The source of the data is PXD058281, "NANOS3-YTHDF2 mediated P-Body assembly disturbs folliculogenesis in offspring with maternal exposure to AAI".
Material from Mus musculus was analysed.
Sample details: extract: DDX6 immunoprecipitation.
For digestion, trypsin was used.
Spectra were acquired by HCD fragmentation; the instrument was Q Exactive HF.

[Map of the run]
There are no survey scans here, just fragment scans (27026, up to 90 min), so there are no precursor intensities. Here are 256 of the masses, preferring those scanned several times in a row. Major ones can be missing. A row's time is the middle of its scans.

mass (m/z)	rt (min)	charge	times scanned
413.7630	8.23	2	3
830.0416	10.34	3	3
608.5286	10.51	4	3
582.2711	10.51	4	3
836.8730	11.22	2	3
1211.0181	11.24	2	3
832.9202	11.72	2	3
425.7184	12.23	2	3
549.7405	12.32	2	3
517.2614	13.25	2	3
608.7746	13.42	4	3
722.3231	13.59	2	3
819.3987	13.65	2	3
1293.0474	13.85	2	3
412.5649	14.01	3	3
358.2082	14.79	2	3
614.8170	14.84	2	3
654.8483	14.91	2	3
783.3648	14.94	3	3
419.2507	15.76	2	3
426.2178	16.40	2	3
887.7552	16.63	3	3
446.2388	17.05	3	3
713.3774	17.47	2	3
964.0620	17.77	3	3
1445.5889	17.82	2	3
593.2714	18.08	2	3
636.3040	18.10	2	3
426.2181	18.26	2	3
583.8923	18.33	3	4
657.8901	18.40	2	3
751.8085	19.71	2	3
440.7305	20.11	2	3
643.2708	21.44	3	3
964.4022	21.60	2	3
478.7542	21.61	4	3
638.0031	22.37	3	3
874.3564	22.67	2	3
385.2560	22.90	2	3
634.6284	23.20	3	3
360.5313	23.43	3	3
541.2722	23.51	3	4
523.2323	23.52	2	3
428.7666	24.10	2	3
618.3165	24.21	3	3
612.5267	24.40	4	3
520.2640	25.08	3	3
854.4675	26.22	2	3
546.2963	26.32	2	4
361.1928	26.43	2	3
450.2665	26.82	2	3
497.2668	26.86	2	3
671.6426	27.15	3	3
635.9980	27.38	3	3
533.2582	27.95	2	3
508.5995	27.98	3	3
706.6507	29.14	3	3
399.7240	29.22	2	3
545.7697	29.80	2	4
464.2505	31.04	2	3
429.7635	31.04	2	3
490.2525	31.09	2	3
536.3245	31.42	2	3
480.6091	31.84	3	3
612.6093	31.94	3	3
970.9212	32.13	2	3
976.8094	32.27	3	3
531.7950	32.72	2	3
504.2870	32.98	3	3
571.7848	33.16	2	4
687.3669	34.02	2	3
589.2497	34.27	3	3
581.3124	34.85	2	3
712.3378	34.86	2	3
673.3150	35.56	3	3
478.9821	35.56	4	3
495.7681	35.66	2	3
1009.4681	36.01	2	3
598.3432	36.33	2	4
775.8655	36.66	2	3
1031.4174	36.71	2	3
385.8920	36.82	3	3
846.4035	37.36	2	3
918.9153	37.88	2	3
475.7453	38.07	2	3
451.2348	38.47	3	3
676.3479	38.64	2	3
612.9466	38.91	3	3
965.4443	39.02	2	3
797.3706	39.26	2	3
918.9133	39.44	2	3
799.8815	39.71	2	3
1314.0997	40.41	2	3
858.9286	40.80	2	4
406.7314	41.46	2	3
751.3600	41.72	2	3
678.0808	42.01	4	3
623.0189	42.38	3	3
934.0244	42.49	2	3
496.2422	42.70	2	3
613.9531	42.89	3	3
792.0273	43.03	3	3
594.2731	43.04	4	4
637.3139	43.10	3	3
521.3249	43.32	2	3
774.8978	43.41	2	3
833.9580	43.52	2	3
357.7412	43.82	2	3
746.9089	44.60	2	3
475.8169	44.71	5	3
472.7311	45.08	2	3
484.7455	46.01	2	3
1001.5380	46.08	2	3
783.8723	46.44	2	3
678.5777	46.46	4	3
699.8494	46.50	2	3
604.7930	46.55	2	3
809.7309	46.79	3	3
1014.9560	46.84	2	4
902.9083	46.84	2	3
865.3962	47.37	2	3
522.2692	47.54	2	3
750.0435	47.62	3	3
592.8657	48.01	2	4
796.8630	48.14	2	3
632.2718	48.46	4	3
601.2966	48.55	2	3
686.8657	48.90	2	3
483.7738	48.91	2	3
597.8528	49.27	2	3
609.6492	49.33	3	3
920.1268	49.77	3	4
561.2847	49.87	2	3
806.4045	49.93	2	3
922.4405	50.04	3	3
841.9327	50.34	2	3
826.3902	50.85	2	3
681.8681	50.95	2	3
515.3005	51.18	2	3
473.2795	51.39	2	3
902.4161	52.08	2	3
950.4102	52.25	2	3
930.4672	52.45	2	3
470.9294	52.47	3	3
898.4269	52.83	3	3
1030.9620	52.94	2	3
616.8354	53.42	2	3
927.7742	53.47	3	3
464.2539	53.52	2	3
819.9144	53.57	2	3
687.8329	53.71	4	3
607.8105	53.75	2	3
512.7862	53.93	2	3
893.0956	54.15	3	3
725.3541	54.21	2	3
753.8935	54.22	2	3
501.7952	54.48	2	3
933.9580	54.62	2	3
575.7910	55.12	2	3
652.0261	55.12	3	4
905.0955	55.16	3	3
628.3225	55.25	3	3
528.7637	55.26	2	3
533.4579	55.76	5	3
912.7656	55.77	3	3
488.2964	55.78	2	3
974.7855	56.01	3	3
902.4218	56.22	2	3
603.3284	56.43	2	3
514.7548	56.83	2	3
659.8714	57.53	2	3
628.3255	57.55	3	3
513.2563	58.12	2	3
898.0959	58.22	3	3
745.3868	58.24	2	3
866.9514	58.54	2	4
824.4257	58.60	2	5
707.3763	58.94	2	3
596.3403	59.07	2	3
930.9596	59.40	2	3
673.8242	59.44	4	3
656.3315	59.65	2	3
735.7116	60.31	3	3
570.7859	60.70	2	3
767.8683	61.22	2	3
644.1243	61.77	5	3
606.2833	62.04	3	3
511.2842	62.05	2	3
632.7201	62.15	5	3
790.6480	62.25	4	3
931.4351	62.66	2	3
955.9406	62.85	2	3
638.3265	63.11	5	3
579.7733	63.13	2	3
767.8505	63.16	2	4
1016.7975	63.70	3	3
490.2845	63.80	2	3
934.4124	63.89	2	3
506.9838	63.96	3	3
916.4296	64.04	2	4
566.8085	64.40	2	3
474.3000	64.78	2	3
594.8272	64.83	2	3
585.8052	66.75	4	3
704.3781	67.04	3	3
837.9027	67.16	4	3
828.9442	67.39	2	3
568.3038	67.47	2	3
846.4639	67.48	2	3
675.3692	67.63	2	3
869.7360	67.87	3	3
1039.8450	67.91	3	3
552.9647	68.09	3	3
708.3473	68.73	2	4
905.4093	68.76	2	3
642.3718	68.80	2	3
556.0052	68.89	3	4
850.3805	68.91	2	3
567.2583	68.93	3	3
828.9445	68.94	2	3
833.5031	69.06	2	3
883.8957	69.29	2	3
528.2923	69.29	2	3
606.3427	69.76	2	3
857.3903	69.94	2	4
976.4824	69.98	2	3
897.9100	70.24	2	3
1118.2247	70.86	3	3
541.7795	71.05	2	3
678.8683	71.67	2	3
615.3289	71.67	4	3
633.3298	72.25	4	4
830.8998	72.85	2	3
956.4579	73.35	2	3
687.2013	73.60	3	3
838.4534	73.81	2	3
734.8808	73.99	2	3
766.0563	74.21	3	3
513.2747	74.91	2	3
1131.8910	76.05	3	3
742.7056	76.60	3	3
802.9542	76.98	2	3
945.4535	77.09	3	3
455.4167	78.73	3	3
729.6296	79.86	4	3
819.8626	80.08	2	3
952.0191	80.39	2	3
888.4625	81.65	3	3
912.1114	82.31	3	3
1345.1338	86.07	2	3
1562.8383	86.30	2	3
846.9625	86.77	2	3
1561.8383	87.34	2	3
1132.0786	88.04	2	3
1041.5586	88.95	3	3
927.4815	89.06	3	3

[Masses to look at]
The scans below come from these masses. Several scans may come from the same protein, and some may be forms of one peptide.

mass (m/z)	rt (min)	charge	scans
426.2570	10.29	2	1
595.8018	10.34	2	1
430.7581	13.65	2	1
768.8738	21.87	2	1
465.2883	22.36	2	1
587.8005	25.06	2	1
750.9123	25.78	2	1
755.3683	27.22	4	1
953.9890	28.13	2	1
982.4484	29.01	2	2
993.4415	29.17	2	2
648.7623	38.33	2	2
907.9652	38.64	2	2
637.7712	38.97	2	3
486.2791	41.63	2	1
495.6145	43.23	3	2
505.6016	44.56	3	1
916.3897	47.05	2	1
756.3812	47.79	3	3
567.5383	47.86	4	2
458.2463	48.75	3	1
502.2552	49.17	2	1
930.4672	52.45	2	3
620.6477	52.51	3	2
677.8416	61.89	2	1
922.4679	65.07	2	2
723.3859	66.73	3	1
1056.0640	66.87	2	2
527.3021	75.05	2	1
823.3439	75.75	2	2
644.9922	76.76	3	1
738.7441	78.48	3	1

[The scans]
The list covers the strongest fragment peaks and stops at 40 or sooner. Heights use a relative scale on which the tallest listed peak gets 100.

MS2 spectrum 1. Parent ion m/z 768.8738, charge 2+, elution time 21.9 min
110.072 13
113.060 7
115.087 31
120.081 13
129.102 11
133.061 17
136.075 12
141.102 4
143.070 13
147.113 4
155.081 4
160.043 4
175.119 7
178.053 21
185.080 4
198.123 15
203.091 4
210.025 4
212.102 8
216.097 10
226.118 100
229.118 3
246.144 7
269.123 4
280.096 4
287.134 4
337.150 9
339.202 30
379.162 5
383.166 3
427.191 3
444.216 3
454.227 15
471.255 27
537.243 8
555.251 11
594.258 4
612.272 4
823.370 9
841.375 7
Likeliest peptide: ASAGPGGGGTQPQPQLN
Assignment confidence: 90%
Assignments:
110.072 13 unassigned
113.060 7 unassigned
115.087 31 unassigned
120.081 13 unassigned
129.102 11 unassigned
133.061 17 y1
136.075 12 unassigned
141.102 4 unassigned
143.070 13 unassigned
147.113 4 unassigned
155.081 4 unassigned
160.043 4 unassigned
175.119 7 unassigned
178.053 21 unassigned
185.080 4 unassigned
198.123 15 unassigned
203.091 4 unassigned
210.025 4 unassigned
212.102 8 b3-H2O
216.097 10 internal-SAG
226.118 100 internal-AGP
229.118 3 y2-NH3
246.144 7 y2
269.123 4 b4-H2O
280.096 4 unassigned
287.134 4 b4
337.150 9 unassigned
339.202 30 internal-PQL
379.162 5 unassigned
383.166 3 unassigned
427.191 3 internal-PGGGGT
444.216 3 unassigned
454.227 15 y4-NH3
471.255 27 y4
537.243 8 b8-H2O
555.251 11 b8
594.258 4 b9-H2O
612.272 4 b9
823.370 9 b11-H2O
841.375 7 b11

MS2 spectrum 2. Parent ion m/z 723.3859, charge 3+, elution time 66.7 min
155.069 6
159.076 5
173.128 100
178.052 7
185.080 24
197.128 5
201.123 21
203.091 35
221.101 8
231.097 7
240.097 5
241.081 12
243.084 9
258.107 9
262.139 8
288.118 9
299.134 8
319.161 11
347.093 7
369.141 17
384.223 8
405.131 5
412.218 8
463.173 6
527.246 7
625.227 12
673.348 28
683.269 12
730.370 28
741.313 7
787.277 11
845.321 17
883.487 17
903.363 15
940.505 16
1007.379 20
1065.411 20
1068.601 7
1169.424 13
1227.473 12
Likeliest peptide: SIEEQLGTEIKPIPSNID(cam)K
Assignment confidence: 20%
Alternatives: SIEEQLGTEIK(cam)PIPSNIDK, 15%
The doubt is over which residue is modified.
Assignments, taking the likeliest candidate:
155.069 6 unassigned
159.076 5 unassigned
173.128 100 a2
178.052 7 unassigned
185.080 24 unassigned
197.128 5 unassigned
201.123 21 b2
203.091 35 unassigned
221.101 8 unassigned
231.097 7 unassigned
240.097 5 unassigned
241.081 12 unassigned
243.084 9 unassigned
258.107 9 unassigned
262.139 8 unassigned
288.118 9 internal-GTE
299.134 8 internal-PSN
319.161 11 y2
347.093 7 unassigned
369.141 17 unassigned
384.223 8 unassigned
405.131 5 unassigned
412.218 8 internal-IPSN
463.173 6 unassigned
527.246 7 unassigned
625.227 12 unassigned
673.348 28 unassigned
683.269 12 unassigned
730.370 28 y6
741.313 7 unassigned
787.277 11 unassigned
845.321 17 unassigned
883.487 17 unassigned
903.363 15 unassigned
940.505 16 y8
1007.379 20 unassigned
1065.411 20 unassigned
1068.601 7 y9
1169.424 13 unassigned
1227.473 12 unassigned

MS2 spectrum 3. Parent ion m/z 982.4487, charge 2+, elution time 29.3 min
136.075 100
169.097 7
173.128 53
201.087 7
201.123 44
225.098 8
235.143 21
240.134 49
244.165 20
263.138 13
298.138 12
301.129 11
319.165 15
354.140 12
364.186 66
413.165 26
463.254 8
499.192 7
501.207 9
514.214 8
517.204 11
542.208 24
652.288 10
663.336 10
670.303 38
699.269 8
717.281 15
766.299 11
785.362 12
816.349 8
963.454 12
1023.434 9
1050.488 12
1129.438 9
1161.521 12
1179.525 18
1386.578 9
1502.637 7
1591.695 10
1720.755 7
Likeliest peptide: SLYVAEYHSEPAEDEKP
Assignment confidence: 99%
Assignments:
136.075 100 Y immonium
169.097 7 internal-PA
173.128 53 a2
201.087 7 internal-AE
201.123 44 b2
225.098 8 internal-HS
235.143 21 internal-YV-CO
240.134 49 unassigned
244.165 20 y2
263.138 13 internal-YV
298.138 12 internal-EPA
301.129 11 internal-YH
319.165 15 unassigned
354.140 12 internal-HSE
364.186 66 b3
413.165 26 internal-PAED
463.254 8 b4
499.192 7 unassigned
501.207 9 internal-AEYH
514.214 8 unassigned
517.204 11 internal-EYHS
542.208 24 internal-PAEDE
652.288 10 unassigned
663.336 10 b6
670.303 38 y6-H2O
699.269 8 unassigned
717.281 15 unassigned
766.299 11 unassigned
785.362 12 y7
816.349 8 unassigned
963.454 12 b8
1023.434 9 unassigned
1050.488 12 b9
1129.438 9 unassigned
1161.521 12 b10-H2O
1179.525 18 b10
1386.578 9 unassigned
1502.637 7 unassigned
1591.695 10 b14
1720.755 7 unassigned

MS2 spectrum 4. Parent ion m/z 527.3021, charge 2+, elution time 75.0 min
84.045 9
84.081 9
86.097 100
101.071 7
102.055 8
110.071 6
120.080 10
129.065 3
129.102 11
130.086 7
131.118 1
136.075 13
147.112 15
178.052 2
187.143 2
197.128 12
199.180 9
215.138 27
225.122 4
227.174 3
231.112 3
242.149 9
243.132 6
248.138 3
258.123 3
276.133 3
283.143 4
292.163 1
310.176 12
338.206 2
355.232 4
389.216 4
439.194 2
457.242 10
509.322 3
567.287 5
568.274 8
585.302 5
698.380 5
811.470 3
Likeliest peptide: ELLIQFYK
Assignment confidence: 99%
Assignments:
84.045 9 E-H2O immonium
84.081 9 K-NH3 immonium
86.097 100 L/I immonium
101.071 7 Q immonium
102.055 8 a1
110.071 6 unassigned
120.080 10 F immonium
129.065 3 unassigned
129.102 11 y1-H2O
130.086 7 y1-NH3
131.118 1 unassigned
136.075 13 Y immonium
147.112 15 y1
178.052 2 unassigned
187.143 2 unassigned
197.128 12 unassigned
199.180 9 internal-LL-CO
215.138 27 a2
225.122 4 b2-H2O
227.174 3 internal-LL
231.112 3 unassigned
242.149 9 internal-IQ
243.132 6 b2
248.138 3 internal-QF-CO
258.123 3 unassigned
276.133 3 internal-QF
283.143 4 unassigned
292.163 1 y2-H2O
310.176 12 y2
338.206 2 b3-H2O
355.232 4 internal-LIQ
389.216 4 internal-IQF
439.194 2 internal-QFY
457.242 10 y3
509.322 3 unassigned
567.287 5 y4-H2O
568.274 8 y4-NH3
585.302 5 y4
698.380 5 y5
811.470 3 y6

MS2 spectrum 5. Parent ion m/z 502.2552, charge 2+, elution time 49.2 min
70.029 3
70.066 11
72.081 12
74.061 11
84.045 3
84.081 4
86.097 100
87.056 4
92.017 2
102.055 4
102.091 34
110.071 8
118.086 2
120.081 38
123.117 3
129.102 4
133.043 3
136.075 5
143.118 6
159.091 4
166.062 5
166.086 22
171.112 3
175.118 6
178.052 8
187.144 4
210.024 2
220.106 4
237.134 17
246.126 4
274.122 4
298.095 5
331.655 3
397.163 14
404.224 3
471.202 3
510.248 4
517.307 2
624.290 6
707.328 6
Likeliest peptide: VHC(cam)LNTLF
Assignment confidence: 98%
Assignments:
70.029 3 unassigned
70.066 11 unassigned
72.081 12 V immonium
74.061 11 T immonium
84.045 3 unassigned
84.081 4 unassigned
86.097 100 L/I immonium
87.056 4 N immonium
92.017 2 unassigned
102.055 4 unassigned
102.091 34 unassigned
110.071 8 H immonium
118.086 2 unassigned
120.081 38 F immonium
123.117 3 unassigned
129.102 4 unassigned
133.043 3 C(cam) immonium
136.075 5 unassigned
143.118 6 unassigned
159.091 4 unassigned
166.062 5 unassigned
166.086 22 y1
171.112 3 unassigned
175.118 6 unassigned
178.052 8 unassigned
187.144 4 unassigned
210.024 2 unassigned
220.106 4 unassigned
237.134 17 b2
246.126 4 internal-C(cam)L-CO
274.122 4 internal-C(cam)L
298.095 5 internal-HC(cam)
331.655 3 unassigned
397.163 14 b3
404.224 3 unassigned
471.202 3 unassigned
510.248 4 b4
517.307 2 unassigned
624.290 6 b5
707.328 6 b6-H2O

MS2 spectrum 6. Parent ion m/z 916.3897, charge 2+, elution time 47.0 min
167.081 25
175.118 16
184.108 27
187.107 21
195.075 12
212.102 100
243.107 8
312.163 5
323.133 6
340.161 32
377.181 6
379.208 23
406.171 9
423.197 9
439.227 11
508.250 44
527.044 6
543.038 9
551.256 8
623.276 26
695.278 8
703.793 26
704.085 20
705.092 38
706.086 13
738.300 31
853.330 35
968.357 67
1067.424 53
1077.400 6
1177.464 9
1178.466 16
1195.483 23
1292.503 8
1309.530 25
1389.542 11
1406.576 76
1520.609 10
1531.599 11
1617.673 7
Likeliest peptide: DVPNPNQVDDDDEGFR
Assignment confidence: 99%
Assignments:
167.081 25 unassigned
175.118 16 y1
184.108 27 internal-PN-CO
187.107 21 a2
195.075 12 unassigned
212.102 100 internal-PN
243.107 8 internal-NQ
312.163 5 unassigned
323.133 6 unassigned
340.161 32 internal-PNQ
377.181 6 unassigned
379.208 23 y3
406.171 9 unassigned
423.197 9 internal-PNPN
439.227 11 internal-PNQV
508.250 44 y4
527.044 6 unassigned
543.038 9 unassigned
551.256 8 internal-PNPNQ
623.276 26 y5
695.278 8 y12-NH3++
703.793 26 y12++
704.085 20 unassigned
705.092 38 unassigned
706.086 13 unassigned
738.300 31 y6
853.330 35 y7
968.357 67 y8
1067.424 53 y9
1077.400 6 unassigned
1177.464 9 y10-H2O
1178.466 16 y10-NH3
1195.483 23 y10
1292.503 8 y11-NH3
1309.530 25 y11
1389.542 11 y12-NH3
1406.576 76 y12
1520.609 10 y13
1531.599 11 unassigned
1617.673 7 y14

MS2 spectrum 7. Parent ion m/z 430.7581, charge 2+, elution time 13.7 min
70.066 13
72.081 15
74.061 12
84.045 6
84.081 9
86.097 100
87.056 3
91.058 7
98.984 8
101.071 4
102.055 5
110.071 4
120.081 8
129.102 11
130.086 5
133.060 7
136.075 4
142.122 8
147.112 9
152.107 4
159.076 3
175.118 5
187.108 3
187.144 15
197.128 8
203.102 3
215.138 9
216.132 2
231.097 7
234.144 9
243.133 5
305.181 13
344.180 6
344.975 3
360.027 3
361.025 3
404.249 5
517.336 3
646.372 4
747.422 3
Likeliest peptide: ITEKLEK
Assignment confidence: 60%
Assignments:
70.066 13 unassigned
72.081 15 unassigned
74.061 12 T immonium
84.045 6 E-H2O immonium
84.081 9 K-NH3 immonium
86.097 100 L/I immonium
87.056 3 unassigned
91.058 7 unassigned
98.984 8 unassigned
101.071 4 unassigned
102.055 5 E immonium
110.071 4 unassigned
120.081 8 unassigned
129.102 11 y1-H2O
130.086 5 y1-NH3
133.060 7 unassigned
136.075 4 unassigned
142.122 8 unassigned
147.112 9 y1
152.107 4 unassigned
159.076 3 unassigned
175.118 5 unassigned
187.108 3 unassigned
187.144 15 a2
197.128 8 b2-H2O
203.102 3 internal-TE-CO
215.138 9 b2
216.132 2 unassigned
231.097 7 internal-TE
234.144 9 unassigned
243.133 5 internal-LE
305.181 13 unassigned
344.180 6 b3
344.975 3 unassigned
360.027 3 unassigned
361.025 3 unassigned
404.249 5 unassigned
517.336 3 y4
646.372 4 y5
747.422 3 y6

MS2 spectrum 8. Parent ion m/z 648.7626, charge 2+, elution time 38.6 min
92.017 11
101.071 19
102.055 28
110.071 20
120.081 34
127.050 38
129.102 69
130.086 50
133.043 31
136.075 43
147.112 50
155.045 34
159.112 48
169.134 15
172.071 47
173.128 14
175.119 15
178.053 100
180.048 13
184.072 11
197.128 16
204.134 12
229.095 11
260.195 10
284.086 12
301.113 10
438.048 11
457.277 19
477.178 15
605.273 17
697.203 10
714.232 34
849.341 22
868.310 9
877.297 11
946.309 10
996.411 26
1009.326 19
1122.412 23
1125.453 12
Likeliest peptide: GNEFEDYC(cam)LK and a sodium ion in place of a proton (+21.982 Da), position not fixed by the fragments
Assignment confidence: 90%
Assignments:
92.017 11 unassigned
101.071 19 unassigned
102.055 28 E immonium
110.071 20 unassigned
120.081 34 F immonium
127.050 38 unassigned
129.102 69 y1-H2O
130.086 50 y1-NH3
133.043 31 C(cam) immonium
136.075 43 Y immonium
147.112 50 y1
155.045 34 b2-NH3
159.112 48 unassigned
169.134 15 unassigned
172.071 47 b2
173.128 14 unassigned
175.119 15 unassigned
178.053 100 unassigned
180.048 13 unassigned
184.072 11 unassigned
197.128 16 unassigned
204.134 12 unassigned
229.095 11 unassigned
260.195 10 y2
284.086 12 b3-NH3
301.113 10 b3
438.048 11 unassigned
457.277 19 unassigned
477.178 15 unassigned
605.273 17 unassigned
697.203 10 b6-NH3
714.232 34 b6
849.341 22 y6
868.310 9 unassigned
877.297 11 b7
946.309 10 unassigned
996.411 26 y7
1009.326 19 unassigned
1122.412 23 unassigned
1125.453 12 y8

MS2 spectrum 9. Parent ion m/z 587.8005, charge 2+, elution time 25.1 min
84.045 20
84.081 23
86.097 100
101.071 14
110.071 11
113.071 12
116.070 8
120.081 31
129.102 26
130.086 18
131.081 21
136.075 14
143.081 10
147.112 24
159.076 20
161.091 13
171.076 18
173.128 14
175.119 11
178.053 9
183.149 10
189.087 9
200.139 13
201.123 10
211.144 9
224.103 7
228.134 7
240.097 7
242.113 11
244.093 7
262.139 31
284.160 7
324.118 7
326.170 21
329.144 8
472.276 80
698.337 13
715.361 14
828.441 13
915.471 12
Likeliest peptide: ASTSLQDPLDK
Assignment confidence: 99%
Assignments:
84.045 20 Q-NH3 immonium
84.081 23 K-NH3 immonium
86.097 100 L/I immonium
101.071 14 Q immonium
110.071 11 unassigned
113.071 12 unassigned
116.070 8 unassigned
120.081 31 unassigned
129.102 26 y1-H2O
130.086 18 y1-NH3
131.081 21 a2
136.075 14 unassigned
143.081 10 unassigned
147.112 24 y1
159.076 20 b2
161.091 13 internal-ST-CO
171.076 18 internal-ST-H2O
173.128 14 internal-SL-CO
175.119 11 unassigned
178.053 9 unassigned
183.149 10 internal-PL-CO
189.087 9 internal-ST
200.139 13 unassigned
201.123 10 internal-SL
211.144 9 internal-PL
224.103 7 unassigned
228.134 7 unassigned
240.097 7 unassigned
242.113 11 b3-H2O
244.093 7 internal-QD
262.139 31 y2
284.160 7 unassigned
324.118 7 unassigned
326.170 21 internal-DPL
329.144 8 b4-H2O
472.276 80 y4
698.337 13 y6-NH3
715.361 14 y6
828.441 13 y7
915.471 12 y8

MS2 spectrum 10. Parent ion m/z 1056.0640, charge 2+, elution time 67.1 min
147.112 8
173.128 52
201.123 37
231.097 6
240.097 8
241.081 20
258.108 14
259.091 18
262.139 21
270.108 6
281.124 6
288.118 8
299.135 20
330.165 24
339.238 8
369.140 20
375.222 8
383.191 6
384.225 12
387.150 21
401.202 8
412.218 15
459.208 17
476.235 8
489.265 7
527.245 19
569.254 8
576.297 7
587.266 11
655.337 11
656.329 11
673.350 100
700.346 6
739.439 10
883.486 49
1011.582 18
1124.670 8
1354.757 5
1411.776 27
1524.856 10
Likeliest peptide: SIEEQLGTEIKPIPSNIDK
Assignment confidence: 99%
Assignments:
147.112 8 y1
173.128 52 a2
201.123 37 b2
231.097 6 internal-TE
240.097 8 internal-EQ-H2O
241.081 20 internal-EE-H2O
258.108 14 internal-EQ
259.091 18 internal-EE
262.139 21 y2
270.108 6 internal-GTE-H2O
281.124 6 internal-PSN-H2O
288.118 8 internal-GTE
299.135 20 internal-PSN
330.165 24 b3
339.238 8 internal-IKP
369.140 20 internal-EEQ-H2O
375.222 8 y3
383.191 6 unassigned
384.225 12 unassigned
387.150 21 internal-EEQ
401.202 8 internal-LGTE
412.218 15 internal-IPSN
459.208 17 b4
476.235 8 unassigned
489.265 7 y4
527.245 19 internal-PSNID
569.254 8 b5-H2O
576.297 7 y5
587.266 11 b5
655.337 11 y6-H2O
656.329 11 y6-NH3
673.350 100 y6
700.346 6 b6
739.439 10 unassigned
883.486 49 y8
1011.582 18 y9
1124.670 8 y10
1354.757 5 y12
1411.776 27 y13
1524.856 10 y14

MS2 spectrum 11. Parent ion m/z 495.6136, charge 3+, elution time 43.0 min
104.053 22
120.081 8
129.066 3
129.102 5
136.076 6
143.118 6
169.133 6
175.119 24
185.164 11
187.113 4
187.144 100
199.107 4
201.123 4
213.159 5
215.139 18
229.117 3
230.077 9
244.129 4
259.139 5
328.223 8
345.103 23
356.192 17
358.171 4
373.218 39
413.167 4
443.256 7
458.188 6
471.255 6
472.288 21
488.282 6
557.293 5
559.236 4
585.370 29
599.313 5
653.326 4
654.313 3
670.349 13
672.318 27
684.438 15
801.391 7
Likeliest peptide: KDNIQAMVIVPTR
Assignment confidence: 99%
Assignments:
104.053 22 M immonium
120.081 8 unassigned
129.066 3 unassigned
129.102 5 unassigned
136.076 6 unassigned
143.118 6 unassigned
169.133 6 unassigned
175.119 24 y1
185.164 11 internal-VI-CO
187.113 4 y3++
187.144 100 unassigned
199.107 4 internal-PT
201.123 4 unassigned
213.159 5 internal-VI
215.139 18 unassigned
229.117 3 unassigned
230.077 9 internal-DN
244.129 4 b2
259.139 5 y2-NH3
328.223 8 unassigned
345.103 23 unassigned
356.192 17 y3-NH3
358.171 4 b3
373.218 39 y3
413.167 4 unassigned
443.256 7 unassigned
458.188 6 unassigned
471.255 6 b4
472.288 21 y4
488.282 6 unassigned
557.293 5 unassigned
559.236 4 unassigned
585.370 29 y5
599.313 5 b5
653.326 4 b6-NH3
654.313 3 unassigned
670.349 13 b6
672.318 27 unassigned
684.438 15 y6
801.391 7 b7

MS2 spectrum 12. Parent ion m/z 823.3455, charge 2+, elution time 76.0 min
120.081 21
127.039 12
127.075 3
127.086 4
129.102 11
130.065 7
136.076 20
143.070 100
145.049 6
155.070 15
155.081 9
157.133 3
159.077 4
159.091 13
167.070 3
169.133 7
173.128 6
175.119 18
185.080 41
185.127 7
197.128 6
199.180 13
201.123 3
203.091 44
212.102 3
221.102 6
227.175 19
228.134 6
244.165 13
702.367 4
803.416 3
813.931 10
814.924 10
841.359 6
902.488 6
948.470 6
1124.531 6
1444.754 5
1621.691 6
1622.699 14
Likeliest peptide: unknown

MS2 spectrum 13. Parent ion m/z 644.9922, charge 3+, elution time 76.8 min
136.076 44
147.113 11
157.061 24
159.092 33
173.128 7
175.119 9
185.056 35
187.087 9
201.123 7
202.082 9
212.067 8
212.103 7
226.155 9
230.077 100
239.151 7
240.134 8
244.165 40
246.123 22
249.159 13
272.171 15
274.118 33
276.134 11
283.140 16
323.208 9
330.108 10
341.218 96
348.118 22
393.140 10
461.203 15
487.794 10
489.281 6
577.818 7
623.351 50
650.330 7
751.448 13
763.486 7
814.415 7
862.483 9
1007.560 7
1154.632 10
Likeliest peptide: ISFMNWFQQKPGQPPK
Assignment confidence: 90%
Assignments:
136.076 44 unassigned
147.113 11 y1
157.061 24 unassigned
159.092 33 W immonium
173.128 7 a2
175.119 9 unassigned
185.056 35 unassigned
187.087 9 unassigned
201.123 7 b2
202.082 9 unassigned
212.067 8 unassigned
212.103 7 unassigned
226.155 9 y2-H2O
230.077 100 unassigned
239.151 7 unassigned
240.134 8 unassigned
244.165 40 y2
246.123 22 unassigned
249.159 13 unassigned
272.171 15 unassigned
274.118 33 unassigned
276.134 11 unassigned
283.140 16 internal-PGQ
323.208 9 y3-H2O
330.108 10 unassigned
341.218 96 y3
348.118 22 unassigned
393.140 10 unassigned
461.203 15 unassigned
487.794 10 unassigned
489.281 6 unassigned
577.818 7 y10++
623.351 50 y6
650.330 7 unassigned
751.448 13 y7
763.486 7 unassigned
814.415 7 unassigned
862.483 9 y8-NH3
1007.560 7 y9
1154.632 10 y10

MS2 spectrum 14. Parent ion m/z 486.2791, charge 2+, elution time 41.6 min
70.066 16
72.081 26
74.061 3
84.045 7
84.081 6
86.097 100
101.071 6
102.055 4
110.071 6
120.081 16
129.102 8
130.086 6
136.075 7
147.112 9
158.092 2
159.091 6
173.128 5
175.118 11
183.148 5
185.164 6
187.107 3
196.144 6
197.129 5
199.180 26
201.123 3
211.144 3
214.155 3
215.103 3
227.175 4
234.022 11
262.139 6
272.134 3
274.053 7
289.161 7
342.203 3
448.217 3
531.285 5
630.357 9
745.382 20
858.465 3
Likeliest peptide: LIDVLENR
Assignment confidence: 99%
Assignments:
70.066 16 unassigned
72.081 26 V immonium
74.061 3 unassigned
84.045 7 E-H2O immonium
84.081 6 unassigned
86.097 100 L/I immonium
101.071 6 unassigned
102.055 4 E immonium
110.071 6 unassigned
120.081 16 unassigned
129.102 8 unassigned
130.086 6 unassigned
136.075 7 unassigned
147.112 9 unassigned
158.092 2 y1-NH3
159.091 6 unassigned
173.128 5 unassigned
175.118 11 y1
183.148 5 unassigned
185.164 6 unassigned
187.107 3 internal-DV-CO
196.144 6 unassigned
197.129 5 unassigned
199.180 26 a2
201.123 3 unassigned
211.144 3 unassigned
214.155 3 unassigned
215.103 3 internal-DV
227.175 4 b2
234.022 11 unassigned
262.139 6 unassigned
272.134 3 y2-NH3
274.053 7 unassigned
289.161 7 y2
342.203 3 b3
448.217 3 unassigned
531.285 5 y4
630.357 9 y5
745.382 20 y6
858.465 3 y7

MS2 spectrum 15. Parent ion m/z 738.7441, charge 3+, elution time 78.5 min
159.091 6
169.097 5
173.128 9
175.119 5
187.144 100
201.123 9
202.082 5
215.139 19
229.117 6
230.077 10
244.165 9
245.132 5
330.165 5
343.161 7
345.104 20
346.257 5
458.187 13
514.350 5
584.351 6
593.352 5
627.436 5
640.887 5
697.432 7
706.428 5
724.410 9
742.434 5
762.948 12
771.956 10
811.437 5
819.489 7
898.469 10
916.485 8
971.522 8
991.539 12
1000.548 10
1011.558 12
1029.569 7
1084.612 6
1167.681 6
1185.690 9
Likeliest peptide: TLDNDIMLIKLSSPVTLNAR
Assignment confidence: 90%
Assignments:
159.091 6 unassigned
169.097 5 unassigned
173.128 9 internal-LS-CO
175.119 5 y1
187.144 100 a2
201.123 9 internal-LS
202.082 5 internal-DN-CO
215.139 19 b2
229.117 6 internal-LD
230.077 10 internal-DN
244.165 9 unassigned
245.132 5 internal-IM
330.165 5 b3
343.161 7 internal-LDN
345.104 20 internal-DND
346.257 5 unassigned
458.187 13 internal-LDND
514.350 5 unassigned
584.351 6 y11-H2O++
593.352 5 y11++
627.436 5 unassigned
640.887 5 y12-H2O++
697.432 7 y13-H2O++
706.428 5 y13++
724.410 9 unassigned
742.434 5 unassigned
762.948 12 y14-H2O++
771.956 10 y14++
811.437 5 unassigned
819.489 7 y15-H2O++
898.469 10 unassigned
916.485 8 unassigned
971.522 8 unassigned
991.539 12 y18-H2O++
1000.548 10 y18++
1011.558 12 b19-H2O++
1029.569 7 unassigned
1084.612 6 unassigned
1167.681 6 y11-H2O
1185.690 9 y11

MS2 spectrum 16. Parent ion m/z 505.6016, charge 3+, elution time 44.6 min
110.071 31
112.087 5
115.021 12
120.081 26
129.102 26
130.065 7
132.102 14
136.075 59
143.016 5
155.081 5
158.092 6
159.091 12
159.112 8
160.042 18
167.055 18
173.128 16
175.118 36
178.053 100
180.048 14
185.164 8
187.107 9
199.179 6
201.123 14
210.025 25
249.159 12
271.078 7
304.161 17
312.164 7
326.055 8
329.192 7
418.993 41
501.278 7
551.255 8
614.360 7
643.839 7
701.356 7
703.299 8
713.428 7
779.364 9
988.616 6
Likeliest peptide: LDDTVHVVIATPGR with a sodium ion in place of a proton (+21.982 Da) (unlocalised)
Assignment confidence: 90%
Assignments:
110.071 31 H immonium
112.087 5 R-NH3 immonium
115.021 12 unassigned
120.081 26 unassigned
129.102 26 unassigned
130.065 7 unassigned
132.102 14 unassigned
136.075 59 unassigned
143.016 5 unassigned
155.081 5 unassigned
158.092 6 y1-NH3
159.091 12 unassigned
159.112 8 unassigned
160.042 18 unassigned
167.055 18 unassigned
173.128 16 unassigned
175.118 36 y1
178.053 100 unassigned
180.048 14 unassigned
185.164 8 unassigned
187.107 9 unassigned
199.179 6 unassigned
201.123 14 a2
210.025 25 unassigned
249.159 12 unassigned
271.078 7 unassigned
304.161 17 unassigned
312.164 7 y3-NH3
326.055 8 unassigned
329.192 7 y3
418.993 41 unassigned
501.278 7 y5
551.255 8 unassigned
614.360 7 y6
643.839 7 y12++
701.356 7 y13++
703.299 8 b6
713.428 7 y7
779.364 9 unassigned
988.616 6 unassigned

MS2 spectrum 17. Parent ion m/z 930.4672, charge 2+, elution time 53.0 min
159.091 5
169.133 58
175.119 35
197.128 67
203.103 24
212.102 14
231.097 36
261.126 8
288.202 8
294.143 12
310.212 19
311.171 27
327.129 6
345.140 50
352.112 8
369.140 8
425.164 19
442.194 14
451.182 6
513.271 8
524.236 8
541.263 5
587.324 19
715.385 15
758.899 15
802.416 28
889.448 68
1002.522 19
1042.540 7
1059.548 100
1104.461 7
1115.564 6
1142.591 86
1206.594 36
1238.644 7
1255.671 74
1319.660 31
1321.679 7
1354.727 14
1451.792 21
Likeliest peptide: TENPVIM(ox)GLSSQNGQLR
Assignment confidence: 99%
Assignments:
159.091 5 unassigned
169.133 58 internal-PV-CO
175.119 35 y1
197.128 67 internal-PV
203.103 24 a2
212.102 14 internal-NP
231.097 36 b2
261.126 8 internal-IM(ox)
288.202 8 y2
294.143 12 unassigned
310.212 19 internal-PVI
311.171 27 internal-NPV
327.129 6 b3-H2O
345.140 50 b3
352.112 8 unassigned
369.140 8 unassigned
425.164 19 b4-NH3
442.194 14 b4
451.182 6 unassigned
513.271 8 unassigned
524.236 8 b5-NH3
541.263 5 b5
587.324 19 y5
715.385 15 y6
758.899 15 unassigned
802.416 28 y7
889.448 68 y8
1002.522 19 y9
1042.540 7 y10-NH3
1059.548 100 y10
1104.461 7 unassigned
1115.564 6 unassigned
1142.591 86 y11-CH4SO
1206.594 36 y11
1238.644 7 unassigned
1255.671 74 y12-CH4SO
1319.660 31 y12
1321.679 7 unassigned
1354.727 14 unassigned
1451.792 21 y14-CH4SO

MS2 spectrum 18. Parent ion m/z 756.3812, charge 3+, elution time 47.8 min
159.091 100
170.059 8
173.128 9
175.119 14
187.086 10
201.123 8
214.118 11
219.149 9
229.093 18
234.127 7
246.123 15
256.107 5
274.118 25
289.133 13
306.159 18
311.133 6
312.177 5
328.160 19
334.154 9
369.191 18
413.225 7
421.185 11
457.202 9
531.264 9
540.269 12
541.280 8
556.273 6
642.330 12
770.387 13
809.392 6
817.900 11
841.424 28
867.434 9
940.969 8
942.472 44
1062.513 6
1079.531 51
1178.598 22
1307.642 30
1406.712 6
Likeliest peptide: ISWFVNNVEVHTAQTQTHR
Assignment confidence: 99%
Assignments:
159.091 100 W immonium
170.059 8 unassigned
173.128 9 a2
175.119 14 y1
187.086 10 unassigned
201.123 8 b2
214.118 11 internal-VN
219.149 9 unassigned
229.093 18 internal-NN
234.127 7 unassigned
246.123 15 internal-SW-CO
256.107 5 internal-SW-H2O
274.118 25 internal-SW
289.133 13 unassigned
306.159 18 internal-WF-CO
311.133 6 unassigned
312.177 5 y2
328.160 19 internal-VNN
334.154 9 internal-WF
369.191 18 b3-H2O
413.225 7 y3
421.185 11 internal-SWF
457.202 9 internal-NNVE
531.264 9 y9-H2O++
540.269 12 y9++
541.280 8 y4
556.273 6 unassigned
642.330 12 y5
770.387 13 y6
809.392 6 y14-NH3++
817.900 11 y14++
841.424 28 y7
867.434 9 y15++
940.969 8 y16++
942.472 44 y8
1062.513 6 y9-NH3
1079.531 51 y9
1178.598 22 y10
1307.642 30 y11
1406.712 6 y12

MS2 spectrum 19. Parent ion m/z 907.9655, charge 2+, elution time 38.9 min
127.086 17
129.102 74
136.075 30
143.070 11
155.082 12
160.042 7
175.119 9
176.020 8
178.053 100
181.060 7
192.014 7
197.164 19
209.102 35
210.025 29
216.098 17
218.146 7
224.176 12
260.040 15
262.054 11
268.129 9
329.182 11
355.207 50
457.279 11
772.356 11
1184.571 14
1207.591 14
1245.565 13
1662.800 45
Likeliest peptide: KISQLGYSC(cam)FYIHAK
Assignment confidence: 90%
Assignments:
127.086 17 unassigned
129.102 74 y1-H2O
136.075 30 Y immonium
143.070 11 unassigned
155.082 12 unassigned
160.042 7 unassigned
175.119 9 unassigned
176.020 8 unassigned
178.053 100 unassigned
181.060 7 unassigned
192.014 7 unassigned
197.164 19 unassigned
209.102 35 unassigned
210.025 29 unassigned
216.098 17 unassigned
218.146 7 y2
224.176 12 b2-H2O
260.040 15 unassigned
262.054 11 unassigned
268.129 9 unassigned
329.182 11 internal-ISQ
355.207 50 y3
457.279 11 b4
772.356 11 unassigned
1184.571 14 b10
1207.591 14 unassigned
1245.565 13 y10
1662.800 45 unassigned

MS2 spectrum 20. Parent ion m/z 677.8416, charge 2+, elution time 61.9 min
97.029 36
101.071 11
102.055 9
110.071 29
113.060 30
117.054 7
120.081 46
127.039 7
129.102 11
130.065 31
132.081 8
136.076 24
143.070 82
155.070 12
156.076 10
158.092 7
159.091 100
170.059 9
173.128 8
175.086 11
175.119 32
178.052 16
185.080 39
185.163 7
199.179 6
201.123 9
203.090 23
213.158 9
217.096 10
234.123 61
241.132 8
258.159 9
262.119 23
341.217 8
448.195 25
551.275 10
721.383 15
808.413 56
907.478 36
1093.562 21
Likeliest peptide: NFWVSGLSSTTR
Assignment confidence: 99%
Assignments:
97.029 36 unassigned
101.071 11 unassigned
102.055 9 unassigned
110.071 29 unassigned
113.060 30 unassigned
117.054 7 unassigned
120.081 46 F immonium
127.039 7 unassigned
129.102 11 unassigned
130.065 31 unassigned
132.081 8 unassigned
136.076 24 unassigned
143.070 82 unassigned
155.070 12 unassigned
156.076 10 unassigned
158.092 7 y1-NH3
159.091 100 W immonium
170.059 9 unassigned
173.128 8 internal-LS-CO
175.086 11 unassigned
175.119 32 y1
178.052 16 unassigned
185.080 39 unassigned
185.163 7 unassigned
199.179 6 unassigned
201.123 9 internal-LS
203.090 23 unassigned
213.158 9 unassigned
217.096 10 unassigned
234.123 61 a2
241.132 8 unassigned
258.159 9 y2-H2O
262.119 23 b2
341.217 8 unassigned
448.195 25 b3
551.275 10 y5
721.383 15 y7
808.413 56 y8
907.478 36 y9
1093.562 21 y10

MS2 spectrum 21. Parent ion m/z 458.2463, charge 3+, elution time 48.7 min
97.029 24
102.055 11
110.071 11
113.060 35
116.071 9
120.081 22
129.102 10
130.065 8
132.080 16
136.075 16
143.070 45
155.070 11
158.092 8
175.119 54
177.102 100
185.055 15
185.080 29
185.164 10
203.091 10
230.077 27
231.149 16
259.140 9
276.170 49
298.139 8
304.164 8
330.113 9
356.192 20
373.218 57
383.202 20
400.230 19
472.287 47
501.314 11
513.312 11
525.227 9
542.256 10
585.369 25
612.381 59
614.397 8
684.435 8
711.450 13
Compared with scan 11, this peptide measures about 112.10 Da lighter. Shared peaks include that scan's y1, y3, y4, y5 and y6.
Likeliest peptide: DNIQAM(ox)VIVPTR
Assignment confidence: 99%
Assignments:
97.029 24 unassigned
102.055 11 unassigned
110.071 11 unassigned
113.060 35 unassigned
116.071 9 unassigned
120.081 22 unassigned
129.102 10 unassigned
130.065 8 unassigned
132.080 16 unassigned
136.075 16 unassigned
143.070 45 unassigned
155.070 11 unassigned
158.092 8 y1-NH3
175.119 54 y1
177.102 100 unassigned
185.055 15 unassigned
185.080 29 unassigned
185.164 10 unassigned
203.091 10 unassigned
230.077 27 b2
231.149 16 unassigned
259.140 9 y2-NH3
276.170 49 y2
298.139 8 unassigned
304.164 8 unassigned
330.113 9 unassigned
356.192 20 y3-NH3
373.218 57 y3
383.202 20 unassigned
400.230 19 unassigned
472.287 47 y4
501.314 11 unassigned
513.312 11 unassigned
525.227 9 b5-NH3
542.256 10 b5
585.369 25 y5
612.381 59 unassigned
614.397 8 unassigned
684.435 8 y6
711.450 13 unassigned

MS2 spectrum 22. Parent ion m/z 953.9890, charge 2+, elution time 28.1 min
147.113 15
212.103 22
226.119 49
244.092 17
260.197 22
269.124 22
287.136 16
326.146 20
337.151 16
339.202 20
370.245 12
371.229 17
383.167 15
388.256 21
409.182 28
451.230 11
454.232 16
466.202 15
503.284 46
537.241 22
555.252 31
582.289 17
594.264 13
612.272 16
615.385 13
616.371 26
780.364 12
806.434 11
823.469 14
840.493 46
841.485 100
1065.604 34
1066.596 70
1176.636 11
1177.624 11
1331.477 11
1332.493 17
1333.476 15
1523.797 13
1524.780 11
Compared with scan 1, this peptide measures about 370.23 Da heavier. The peaks in common include scan 1's b4, b8 and b9. Moved by the same mass: that scan's y1 to 503.284 (y4 here), y2 to 616.371 (y5 here), y4 to 841.485 (y7 here).
Likeliest peptide: ASAGPGGGGTQPQPQLN(deam)QLK
Assignment confidence: 98%
Assignments:
147.113 15 y1
212.103 22 b3-H2O
226.119 49 internal-QP
244.092 17 internal-N(deam)Q
260.197 22 y2
269.124 22 b4-H2O
287.136 16 b4
326.146 20 internal-PGGGG
337.151 16 unassigned
339.202 20 internal-PQL
370.245 12 y3-H2O
371.229 17 y3-NH3
383.167 15 unassigned
388.256 21 y3
409.182 28 unassigned
451.230 11 internal-QPQP
454.232 16 internal-PQLN(deam)
466.202 15 unassigned
503.284 46 y4
537.241 22 b8-H2O
555.252 31 b8
582.289 17 internal-PQLN(deam)Q
594.264 13 b9-H2O
612.272 16 b9
615.385 13 unassigned
616.371 26 y5
780.364 12 unassigned
806.434 11 unassigned
823.469 14 unassigned
840.493 46 unassigned
841.485 100 y7
1065.604 34 unassigned
1066.596 70 y9
1176.636 11 unassigned
1177.624 11 y10-NH3
1331.477 11 unassigned
1332.493 17 unassigned
1333.476 15 unassigned
1523.797 13 y15
1524.780 11 unassigned

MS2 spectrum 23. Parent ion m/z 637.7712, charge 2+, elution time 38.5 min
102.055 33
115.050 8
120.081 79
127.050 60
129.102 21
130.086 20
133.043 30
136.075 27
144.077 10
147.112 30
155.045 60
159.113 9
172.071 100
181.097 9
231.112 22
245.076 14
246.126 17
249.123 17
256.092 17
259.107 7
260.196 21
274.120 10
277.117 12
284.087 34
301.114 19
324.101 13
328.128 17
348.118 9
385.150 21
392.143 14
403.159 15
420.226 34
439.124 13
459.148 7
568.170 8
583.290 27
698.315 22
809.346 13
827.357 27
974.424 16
Compared with scan 8, the neutral mass is about 21.98 Da lighter. Recurring here: that scan's b2, b3, y1 and y2. Moved by the same mass: that scan's y6 to 827.357, y7 to 974.424.
Likeliest peptide: GNEFEDYC(cam)LK
Assignment confidence: 99%
Assignments:
102.055 33 E immonium
115.050 8 unassigned
120.081 79 F immonium
127.050 60 unassigned
129.102 21 y1-H2O
130.086 20 y1-NH3
133.043 30 C(cam) immonium
136.075 27 Y immonium
144.077 10 a2
147.112 30 y1
155.045 60 b2-NH3
159.113 9 unassigned
172.071 100 b2
181.097 9 unassigned
231.112 22 unassigned
245.076 14 internal-ED
246.126 17 internal-C(cam)L-CO
249.123 17 internal-EF-CO
256.092 17 unassigned
259.107 7 internal-EF-H2O
260.196 21 y2
274.120 10 internal-C(cam)L
277.117 12 internal-EF
284.087 34 b3-NH3
301.114 19 b3
324.101 13 internal-YC(cam)
328.128 17 unassigned
348.118 9 unassigned
385.150 21 unassigned
392.143 14 internal-FED
403.159 15 unassigned
420.226 34 y3
439.124 13 internal-DYC(cam)
459.148 7 unassigned
568.170 8 internal-EDYC(cam)
583.290 27 y4
698.315 22 y5
809.346 13 y6-H2O
827.357 27 y6
974.424 16 y7

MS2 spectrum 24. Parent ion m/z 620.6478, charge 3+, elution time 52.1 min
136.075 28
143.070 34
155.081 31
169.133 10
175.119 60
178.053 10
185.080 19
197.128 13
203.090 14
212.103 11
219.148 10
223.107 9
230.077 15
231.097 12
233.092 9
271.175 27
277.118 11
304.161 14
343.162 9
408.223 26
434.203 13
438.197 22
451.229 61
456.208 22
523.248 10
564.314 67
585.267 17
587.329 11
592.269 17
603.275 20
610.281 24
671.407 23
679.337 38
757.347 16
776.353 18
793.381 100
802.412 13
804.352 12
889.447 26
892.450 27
Same neutral mass as scan 17, at another charge. Shared peaks include scan 17's b2, y1, y5, y7 and y8.
Likeliest peptide: TENPVIM(ox)GLSSQNGQLR
Assignment confidence: 90%
Assignments:
136.075 28 unassigned
143.070 34 unassigned
155.081 31 unassigned
169.133 10 unassigned
175.119 60 y1
178.053 10 unassigned
185.080 19 unassigned
197.128 13 unassigned
203.090 14 unassigned
212.103 11 unassigned
219.148 10 unassigned
223.107 9 unassigned
230.077 15 unassigned
231.097 12 b2
233.092 9 unassigned
271.175 27 y2-NH3
277.118 11 unassigned
304.161 14 unassigned
343.162 9 unassigned
408.223 26 unassigned
434.203 13 unassigned
438.197 22 unassigned
451.229 61 unassigned
456.208 22 unassigned
523.248 10 b5-H2O
564.314 67 unassigned
585.267 17 unassigned
587.329 11 y5
592.269 17 unassigned
603.275 20 unassigned
610.281 24 unassigned
671.407 23 unassigned
679.337 38 unassigned
757.347 16 unassigned
776.353 18 unassigned
793.381 100 unassigned
802.412 13 y7
804.352 12 unassigned
889.447 26 y8
892.450 27 unassigned

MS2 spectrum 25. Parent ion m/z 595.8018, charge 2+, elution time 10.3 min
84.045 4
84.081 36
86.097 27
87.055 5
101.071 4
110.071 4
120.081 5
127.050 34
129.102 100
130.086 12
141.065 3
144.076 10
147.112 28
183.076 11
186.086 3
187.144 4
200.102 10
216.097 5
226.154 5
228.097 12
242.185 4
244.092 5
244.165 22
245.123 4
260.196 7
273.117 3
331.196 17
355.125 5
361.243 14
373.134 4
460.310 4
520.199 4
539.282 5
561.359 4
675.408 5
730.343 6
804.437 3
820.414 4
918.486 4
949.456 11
Likeliest peptide: ANSNESQLVTK
Assignment confidence: 98%
Assignments:
84.045 4 E-H2O immonium
84.081 36 K-NH3 immonium
86.097 27 L/I immonium
87.055 5 N immonium
101.071 4 Q immonium
110.071 4 unassigned
120.081 5 unassigned
127.050 34 unassigned
129.102 100 y1-H2O
130.086 12 y1-NH3
141.065 3 unassigned
144.076 10 unassigned
147.112 28 y1
183.076 11 unassigned
186.086 3 b2
187.144 4 unassigned
200.102 10 unassigned
216.097 5 unassigned
226.154 5 unassigned
228.097 12 unassigned
242.185 4 unassigned
244.092 5 unassigned
244.165 22 unassigned
245.123 4 a3
260.196 7 unassigned
273.117 3 b3
331.196 17 unassigned
355.125 5 unassigned
361.243 14 unassigned
373.134 4 unassigned
460.310 4 y4
520.199 4 unassigned
539.282 5 unassigned
561.359 4 unassigned
675.408 5 y6
730.343 6 unassigned
804.437 3 y7
820.414 4 unassigned
918.486 4 y8
949.456 11 unassigned

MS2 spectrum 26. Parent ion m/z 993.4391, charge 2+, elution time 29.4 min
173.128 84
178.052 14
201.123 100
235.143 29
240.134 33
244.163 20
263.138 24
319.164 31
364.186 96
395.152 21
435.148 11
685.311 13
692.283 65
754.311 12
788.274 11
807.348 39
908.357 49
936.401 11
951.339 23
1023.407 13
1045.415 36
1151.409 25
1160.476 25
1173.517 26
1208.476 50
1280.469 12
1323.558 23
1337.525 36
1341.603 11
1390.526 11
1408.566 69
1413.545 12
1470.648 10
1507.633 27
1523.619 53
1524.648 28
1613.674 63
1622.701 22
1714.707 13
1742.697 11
Against scan 3, this peptide measures about 21.98 Da heavier. Shared peaks include scan 3's b2, b3 and y2. Shifted by that mass: scan 3's b14 to 1613.674, y7 to 807.348.
Likeliest peptide: SLYVAEYHSEPAEDEKP with a sodium ion in place of a proton (+21.982 Da) (unlocalised)
Assignment confidence: 90%
Assignments:
173.128 84 a2
178.052 14 unassigned
201.123 100 b2
235.143 29 internal-YV-CO
240.134 33 unassigned
244.163 20 y2
263.138 24 internal-YV
319.164 31 unassigned
364.186 96 b3
395.152 21 unassigned
435.148 11 internal-PAE(na)D
685.311 13 unassigned
692.283 65 y6-H2O
754.311 12 unassigned
788.274 11 unassigned
807.348 39 y7
908.357 49 unassigned
936.401 11 y8
951.339 23 unassigned
1023.407 13 y9
1045.415 36 unassigned
1151.409 25 unassigned
1160.476 25 y10
1173.517 26 unassigned
1208.476 50 unassigned
1280.469 12 unassigned
1323.558 23 y11
1337.525 36 unassigned
1341.603 11 unassigned
1390.526 11 unassigned
1408.566 69 unassigned
1413.545 12 unassigned
1470.648 10 unassigned
1507.633 27 unassigned
1523.619 53 y13
1524.648 28 unassigned
1613.674 63 b14
1622.701 22 y14
1714.707 13 a15
1742.697 11 b15

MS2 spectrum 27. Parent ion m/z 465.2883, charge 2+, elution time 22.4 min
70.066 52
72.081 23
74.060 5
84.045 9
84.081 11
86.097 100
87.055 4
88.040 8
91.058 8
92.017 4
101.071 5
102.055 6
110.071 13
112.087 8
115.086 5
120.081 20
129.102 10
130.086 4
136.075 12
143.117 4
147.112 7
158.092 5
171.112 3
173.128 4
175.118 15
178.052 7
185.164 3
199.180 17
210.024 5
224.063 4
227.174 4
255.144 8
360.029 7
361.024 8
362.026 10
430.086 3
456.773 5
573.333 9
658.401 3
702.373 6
Likeliest peptide: QLLRFPR
Assignment confidence: 80%
Assignments:
70.066 52 P immonium
72.081 23 unassigned
74.060 5 unassigned
84.045 9 Q-NH3 immonium
84.081 11 unassigned
86.097 100 L/I immonium
87.055 4 unassigned
88.040 8 unassigned
91.058 8 unassigned
92.017 4 unassigned
101.071 5 a1
102.055 6 unassigned
110.071 13 unassigned
112.087 8 R-NH3 immonium
115.086 5 unassigned
120.081 20 F immonium
129.102 10 unassigned
130.086 4 unassigned
136.075 12 unassigned
143.117 4 unassigned
147.112 7 unassigned
158.092 5 y1-NH3
171.112 3 unassigned
173.128 4 unassigned
175.118 15 y1
178.052 7 unassigned
185.164 3 unassigned
199.180 17 internal-LL-CO
210.024 5 unassigned
224.063 4 unassigned
227.174 4 internal-LL
255.144 8 y2-NH3
360.029 7 unassigned
361.024 8 unassigned
362.026 10 unassigned
430.086 3 unassigned
456.773 5 parent-NH3++
573.333 9 unassigned
658.401 3 b5
702.373 6 unassigned

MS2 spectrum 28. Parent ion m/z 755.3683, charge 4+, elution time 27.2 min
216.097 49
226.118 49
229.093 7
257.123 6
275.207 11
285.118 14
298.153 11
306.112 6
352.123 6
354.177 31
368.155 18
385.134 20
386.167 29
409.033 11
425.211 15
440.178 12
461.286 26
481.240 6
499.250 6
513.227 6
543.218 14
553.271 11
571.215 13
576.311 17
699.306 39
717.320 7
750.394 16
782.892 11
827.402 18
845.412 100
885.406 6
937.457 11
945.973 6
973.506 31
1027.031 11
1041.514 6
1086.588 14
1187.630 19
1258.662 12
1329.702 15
Likeliest peptide: NTSTINNGTPQQAQSM(ox)AATIKPGDDWKK
Assignment confidence: 90%
Assignments:
216.097 49 b2
226.118 49 internal-PQ
229.093 7 internal-NN
257.123 6 internal-QQ
275.207 11 y2
285.118 14 b3-H2O
298.153 11 unassigned
306.112 6 internal-SM(ox)A
352.123 6 unassigned
354.177 31 internal-PQQ
368.155 18 unassigned
385.134 20 internal-PGDD
386.167 29 b4-H2O
409.033 11 unassigned
425.211 15 internal-PQQA
440.178 12 unassigned
461.286 26 y3
481.240 6 unassigned
499.250 6 b5-H2O
513.227 6 unassigned
543.218 14 unassigned
553.271 11 internal-PQQAQ
571.215 13 internal-PGDDW
576.311 17 y4
699.306 39 internal-PGDDWK
717.320 7 unassigned
750.394 16 unassigned
782.892 11 unassigned
827.402 18 y7-H2O
845.412 100 y7
885.406 6 b9-H2O
937.457 11 y17-NH3++
945.973 6 y17++
973.506 31 y8
1027.031 11 unassigned
1041.514 6 unassigned
1086.588 14 y9
1187.630 19 y10
1258.662 12 y11
1329.702 15 y12

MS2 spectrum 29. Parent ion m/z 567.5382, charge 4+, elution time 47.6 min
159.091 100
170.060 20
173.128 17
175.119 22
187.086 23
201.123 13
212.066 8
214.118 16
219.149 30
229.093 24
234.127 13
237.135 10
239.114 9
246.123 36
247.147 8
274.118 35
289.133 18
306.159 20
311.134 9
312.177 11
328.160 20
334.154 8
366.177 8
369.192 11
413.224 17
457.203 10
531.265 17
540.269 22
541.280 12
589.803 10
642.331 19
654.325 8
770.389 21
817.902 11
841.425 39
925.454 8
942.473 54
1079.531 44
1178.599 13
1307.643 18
Same neutral mass as scan 18, in a different charge state and at about the same time. Recurring here: scan 18's y6, y7, y8, y9, y9++, y10, y11 and y14++.
Likeliest peptide: ISWFVNNVEVHTAQTQTHR
Assignment confidence: 99%
Assignments:
159.091 100 W immonium
170.060 20 unassigned
173.128 17 a2
175.119 22 y1
187.086 23 unassigned
201.123 13 b2
212.066 8 unassigned
214.118 16 internal-VN
219.149 30 unassigned
229.093 24 internal-NN
234.127 13 unassigned
237.135 10 internal-VH
239.114 9 internal-HT
246.123 36 internal-SW-CO
247.147 8 unassigned
274.118 35 internal-SW
289.133 18 unassigned
306.159 20 internal-WF-CO
311.134 9 unassigned
312.177 11 y2
328.160 20 internal-VNN
334.154 8 internal-WF
366.177 8 internal-EVH
369.192 11 b3-H2O
413.224 17 y3
457.203 10 internal-NNVE
531.265 17 y9-H2O++
540.269 22 y9++
541.280 12 y4
589.803 10 y10++
642.331 19 y5
654.325 8 y11++
770.389 21 y6
817.902 11 y14++
841.425 39 y7
925.454 8 y8-NH3
942.473 54 y8
1079.531 44 y9
1178.599 13 y10
1307.643 18 y11

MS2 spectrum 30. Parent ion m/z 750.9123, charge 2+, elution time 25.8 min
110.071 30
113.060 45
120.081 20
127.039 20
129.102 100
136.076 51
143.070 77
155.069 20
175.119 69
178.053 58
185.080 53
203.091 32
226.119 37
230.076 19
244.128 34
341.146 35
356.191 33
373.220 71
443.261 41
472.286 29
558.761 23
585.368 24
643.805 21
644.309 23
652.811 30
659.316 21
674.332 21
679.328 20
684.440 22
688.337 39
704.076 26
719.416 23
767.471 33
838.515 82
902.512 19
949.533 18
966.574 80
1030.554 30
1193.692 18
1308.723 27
Relative to scan 11, this peptide measures about 15.99 Da heavier. Shared peaks include scan 11's b2, y1, y3, y4, y5 and y6.
Likeliest peptide: KDNIQAM(ox)VIVPTR
Assignment confidence: 99%
Assignments:
110.071 30 unassigned
113.060 45 unassigned
120.081 20 unassigned
127.039 20 unassigned
129.102 100 unassigned
136.076 51 unassigned
143.070 77 unassigned
155.069 20 unassigned
175.119 69 y1
178.053 58 unassigned
185.080 53 unassigned
203.091 32 unassigned
226.119 37 b2-H2O
230.076 19 unassigned
244.128 34 b2
341.146 35 b3-NH3
356.191 33 y3-NH3
373.220 71 y3
443.261 41 unassigned
472.286 29 y4
558.761 23 unassigned
585.368 24 y5
643.805 21 unassigned
644.309 23 unassigned
652.811 30 unassigned
659.316 21 unassigned
674.332 21 unassigned
679.328 20 unassigned
684.440 22 y6
688.337 39 unassigned
704.076 26 unassigned
719.416 23 unassigned
767.471 33 y7-CH4SO
838.515 82 y8-CH4SO
902.512 19 y8
949.533 18 unassigned
966.574 80 y9-CH4SO
1030.554 30 unassigned
1193.692 18 y11-CH4SO
1308.723 27 y12-CH4SO

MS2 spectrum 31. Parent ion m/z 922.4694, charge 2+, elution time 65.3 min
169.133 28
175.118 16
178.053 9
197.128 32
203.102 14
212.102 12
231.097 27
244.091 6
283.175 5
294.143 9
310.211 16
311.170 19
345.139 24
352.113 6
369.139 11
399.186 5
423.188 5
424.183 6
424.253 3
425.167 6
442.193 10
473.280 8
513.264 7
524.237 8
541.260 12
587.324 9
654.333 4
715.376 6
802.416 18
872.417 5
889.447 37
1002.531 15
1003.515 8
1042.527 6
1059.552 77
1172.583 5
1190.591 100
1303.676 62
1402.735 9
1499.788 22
Against scan 17, the neutral mass is about 16.00 Da lighter. Shared peaks include scan 17's b5, y1, y5, y6, y7, y8, y9 and y10. Shifted by that mass: that scan's y11 to 1190.591, y12 to 1303.676.
Likeliest peptide: TENPVIMGLSSQNGQLR
Assignment confidence: 99%
Assignments:
169.133 28 internal-PV-CO
175.118 16 y1
178.053 9 unassigned
197.128 32 internal-PV
203.102 14 a2
212.102 12 internal-NP
231.097 27 b2
244.091 6 internal-EN
283.175 5 unassigned
294.143 9 unassigned
310.211 16 internal-PVI
311.170 19 internal-NPV
345.139 24 b3
352.113 6 unassigned
369.139 11 unassigned
399.186 5 unassigned
423.188 5 unassigned
424.183 6 b4-H2O
424.253 3 internal-NPVI
425.167 6 b4-NH3
442.193 10 b4
473.280 8 y4
513.264 7 a5
524.237 8 b5-NH3
541.260 12 b5
587.324 9 y5
654.333 4 unassigned
715.376 6 y6
802.416 18 y7
872.417 5 y8-NH3
889.447 37 y8
1002.531 15 y9
1003.515 8 unassigned
1042.527 6 b10
1059.552 77 y10
1172.583 5 y11-H2O
1190.591 100 y11
1303.676 62 y12
1402.735 9 y13
1499.788 22 y14

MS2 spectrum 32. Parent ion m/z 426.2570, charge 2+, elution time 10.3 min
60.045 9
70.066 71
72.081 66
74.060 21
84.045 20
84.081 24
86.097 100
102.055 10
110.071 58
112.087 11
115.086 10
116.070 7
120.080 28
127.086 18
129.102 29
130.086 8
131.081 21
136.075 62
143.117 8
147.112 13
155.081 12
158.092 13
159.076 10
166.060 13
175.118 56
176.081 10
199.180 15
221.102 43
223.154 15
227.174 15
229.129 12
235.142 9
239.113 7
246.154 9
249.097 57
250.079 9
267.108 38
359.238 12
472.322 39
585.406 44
Likeliest peptide: HELLAIR
Assignment confidence: 95%
Assignments:
60.045 9 unassigned
70.066 71 unassigned
72.081 66 unassigned
74.060 21 unassigned
84.045 20 E-H2O immonium
84.081 24 unassigned
86.097 100 L/I immonium
102.055 10 E immonium
110.071 58 H immonium
112.087 11 R-NH3 immonium
115.086 10 unassigned
116.070 7 unassigned
120.080 28 unassigned
127.086 18 unassigned
129.102 29 unassigned
130.086 8 unassigned
131.081 21 unassigned
136.075 62 unassigned
143.117 8 unassigned
147.112 13 unassigned
155.081 12 unassigned
158.092 13 y1-NH3
159.076 10 unassigned
166.060 13 unassigned
175.118 56 y1
176.081 10 unassigned
199.180 15 internal-LL-CO
221.102 43 unassigned
223.154 15 unassigned
227.174 15 internal-LL
229.129 12 unassigned
235.142 9 unassigned
239.113 7 a2
246.154 9 unassigned
249.097 57 b2-H2O
250.079 9 unassigned
267.108 38 b2
359.238 12 y3
472.322 39 y4
585.406 44 y5

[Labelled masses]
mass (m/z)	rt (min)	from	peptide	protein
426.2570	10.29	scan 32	HELLAIR	Ago2
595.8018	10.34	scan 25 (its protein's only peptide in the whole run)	ANSNESQLVTK	Zfp605 (rests on one peptide)
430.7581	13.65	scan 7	ITEKLEK (uncertain)	-
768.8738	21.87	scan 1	ASAGPGGGGTQPQPQLN	Ddx6
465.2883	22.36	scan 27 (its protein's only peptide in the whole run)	QLLRFPR (uncertain)	Adam22, if the peptide is right (rests on one peptide)
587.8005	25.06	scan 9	ASTSLQDPLDK	Stau2
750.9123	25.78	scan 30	KDNIQAM(ox)VIVPTR	Ddx6
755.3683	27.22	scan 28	NTSTINNGTPQQAQSM(ox)AATIKPGDDWKK	Ddx6
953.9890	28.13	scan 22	ASAGPGGGGTQPQPQLN(deam)QLK	Ddx6
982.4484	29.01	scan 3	SLYVAEYHSEPAEDEKP	Ddx6
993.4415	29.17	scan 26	SLYVAEYHSEPAEDEKP + a sodium ion in place of a proton (+21.982 Da) (site open)	Ddx6
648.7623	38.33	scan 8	GNEFEDYC(cam)LK plus a sodium ion in place of a proton (+21.982 Da), site not determined	Ddx6
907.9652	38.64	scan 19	KISQLGYSC(cam)FYIHAK	Ddx6
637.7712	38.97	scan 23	GNEFEDYC(cam)LK	Ddx6
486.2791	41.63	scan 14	LIDVLENR	Ddx23
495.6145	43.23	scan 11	KDNIQAMVIVPTR	Ddx6
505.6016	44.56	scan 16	LDDTVHVVIATPGR and a sodium ion in place of a proton (+21.982 Da), position not fixed by the fragments	Ddx6
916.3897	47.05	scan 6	DVPNPNQVDDDDEGFR	Ncbp1
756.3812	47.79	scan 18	ISWFVNNVEVHTAQTQTHR	Ighg2b (or a close relative)
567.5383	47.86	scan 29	ISWFVNNVEVHTAQTQTHR	Ighg2b (or a close relative)
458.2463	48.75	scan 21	DNIQAM(ox)VIVPTR	Ddx6
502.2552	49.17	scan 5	VHC(cam)LNTLF	Ddx6
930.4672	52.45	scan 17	TENPVIM(ox)GLSSQNGQLR	Ddx6
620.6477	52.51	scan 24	TENPVIM(ox)GLSSQNGQLR	Ddx6
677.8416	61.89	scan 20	NFWVSGLSSTTR	Safb
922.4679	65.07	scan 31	TENPVIMGLSSQNGQLR	Ddx6
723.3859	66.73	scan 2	SIEEQLGTEIKPIPSNID(cam)K (only a guess)	Ddx6, if the peptide is right
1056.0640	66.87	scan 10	SIEEQLGTEIKPIPSNIDK	Ddx6
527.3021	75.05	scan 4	ELLIQFYK	Ago2 (or a close relative)
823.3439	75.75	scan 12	not assigned	-
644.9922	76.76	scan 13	ISFMNWFQQKPGQPPK	Ig kappa chain V-III region PC 2880/PC 1229 (P01654)
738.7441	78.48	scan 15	TLDNDIMLIKLSSPVTLNAR	Try10

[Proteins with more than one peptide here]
- Scans 1, 3, 5, 8, 10, 11, 16, 17, 19, 21, 22, 23, 24, 26, 28, 30 and 31: 12 peptides of Probable ATP-dependent RNA helicase DDX6 (Ddx6, P54823). These scans cover residues 6-22, 27-74, 95-104, 162-174, 212-225, 322-329, 353-367 and 448-483 of its 483 residues. Scan 2 may belong here too.
- Scans 4 and 32: 2 peptides of Protein argonaute-2 (Ago2, Q8CJG0). These scans cover residues 649-656 and 683-689 of its 860 residues. 1 of the peptides could also come from a close relative.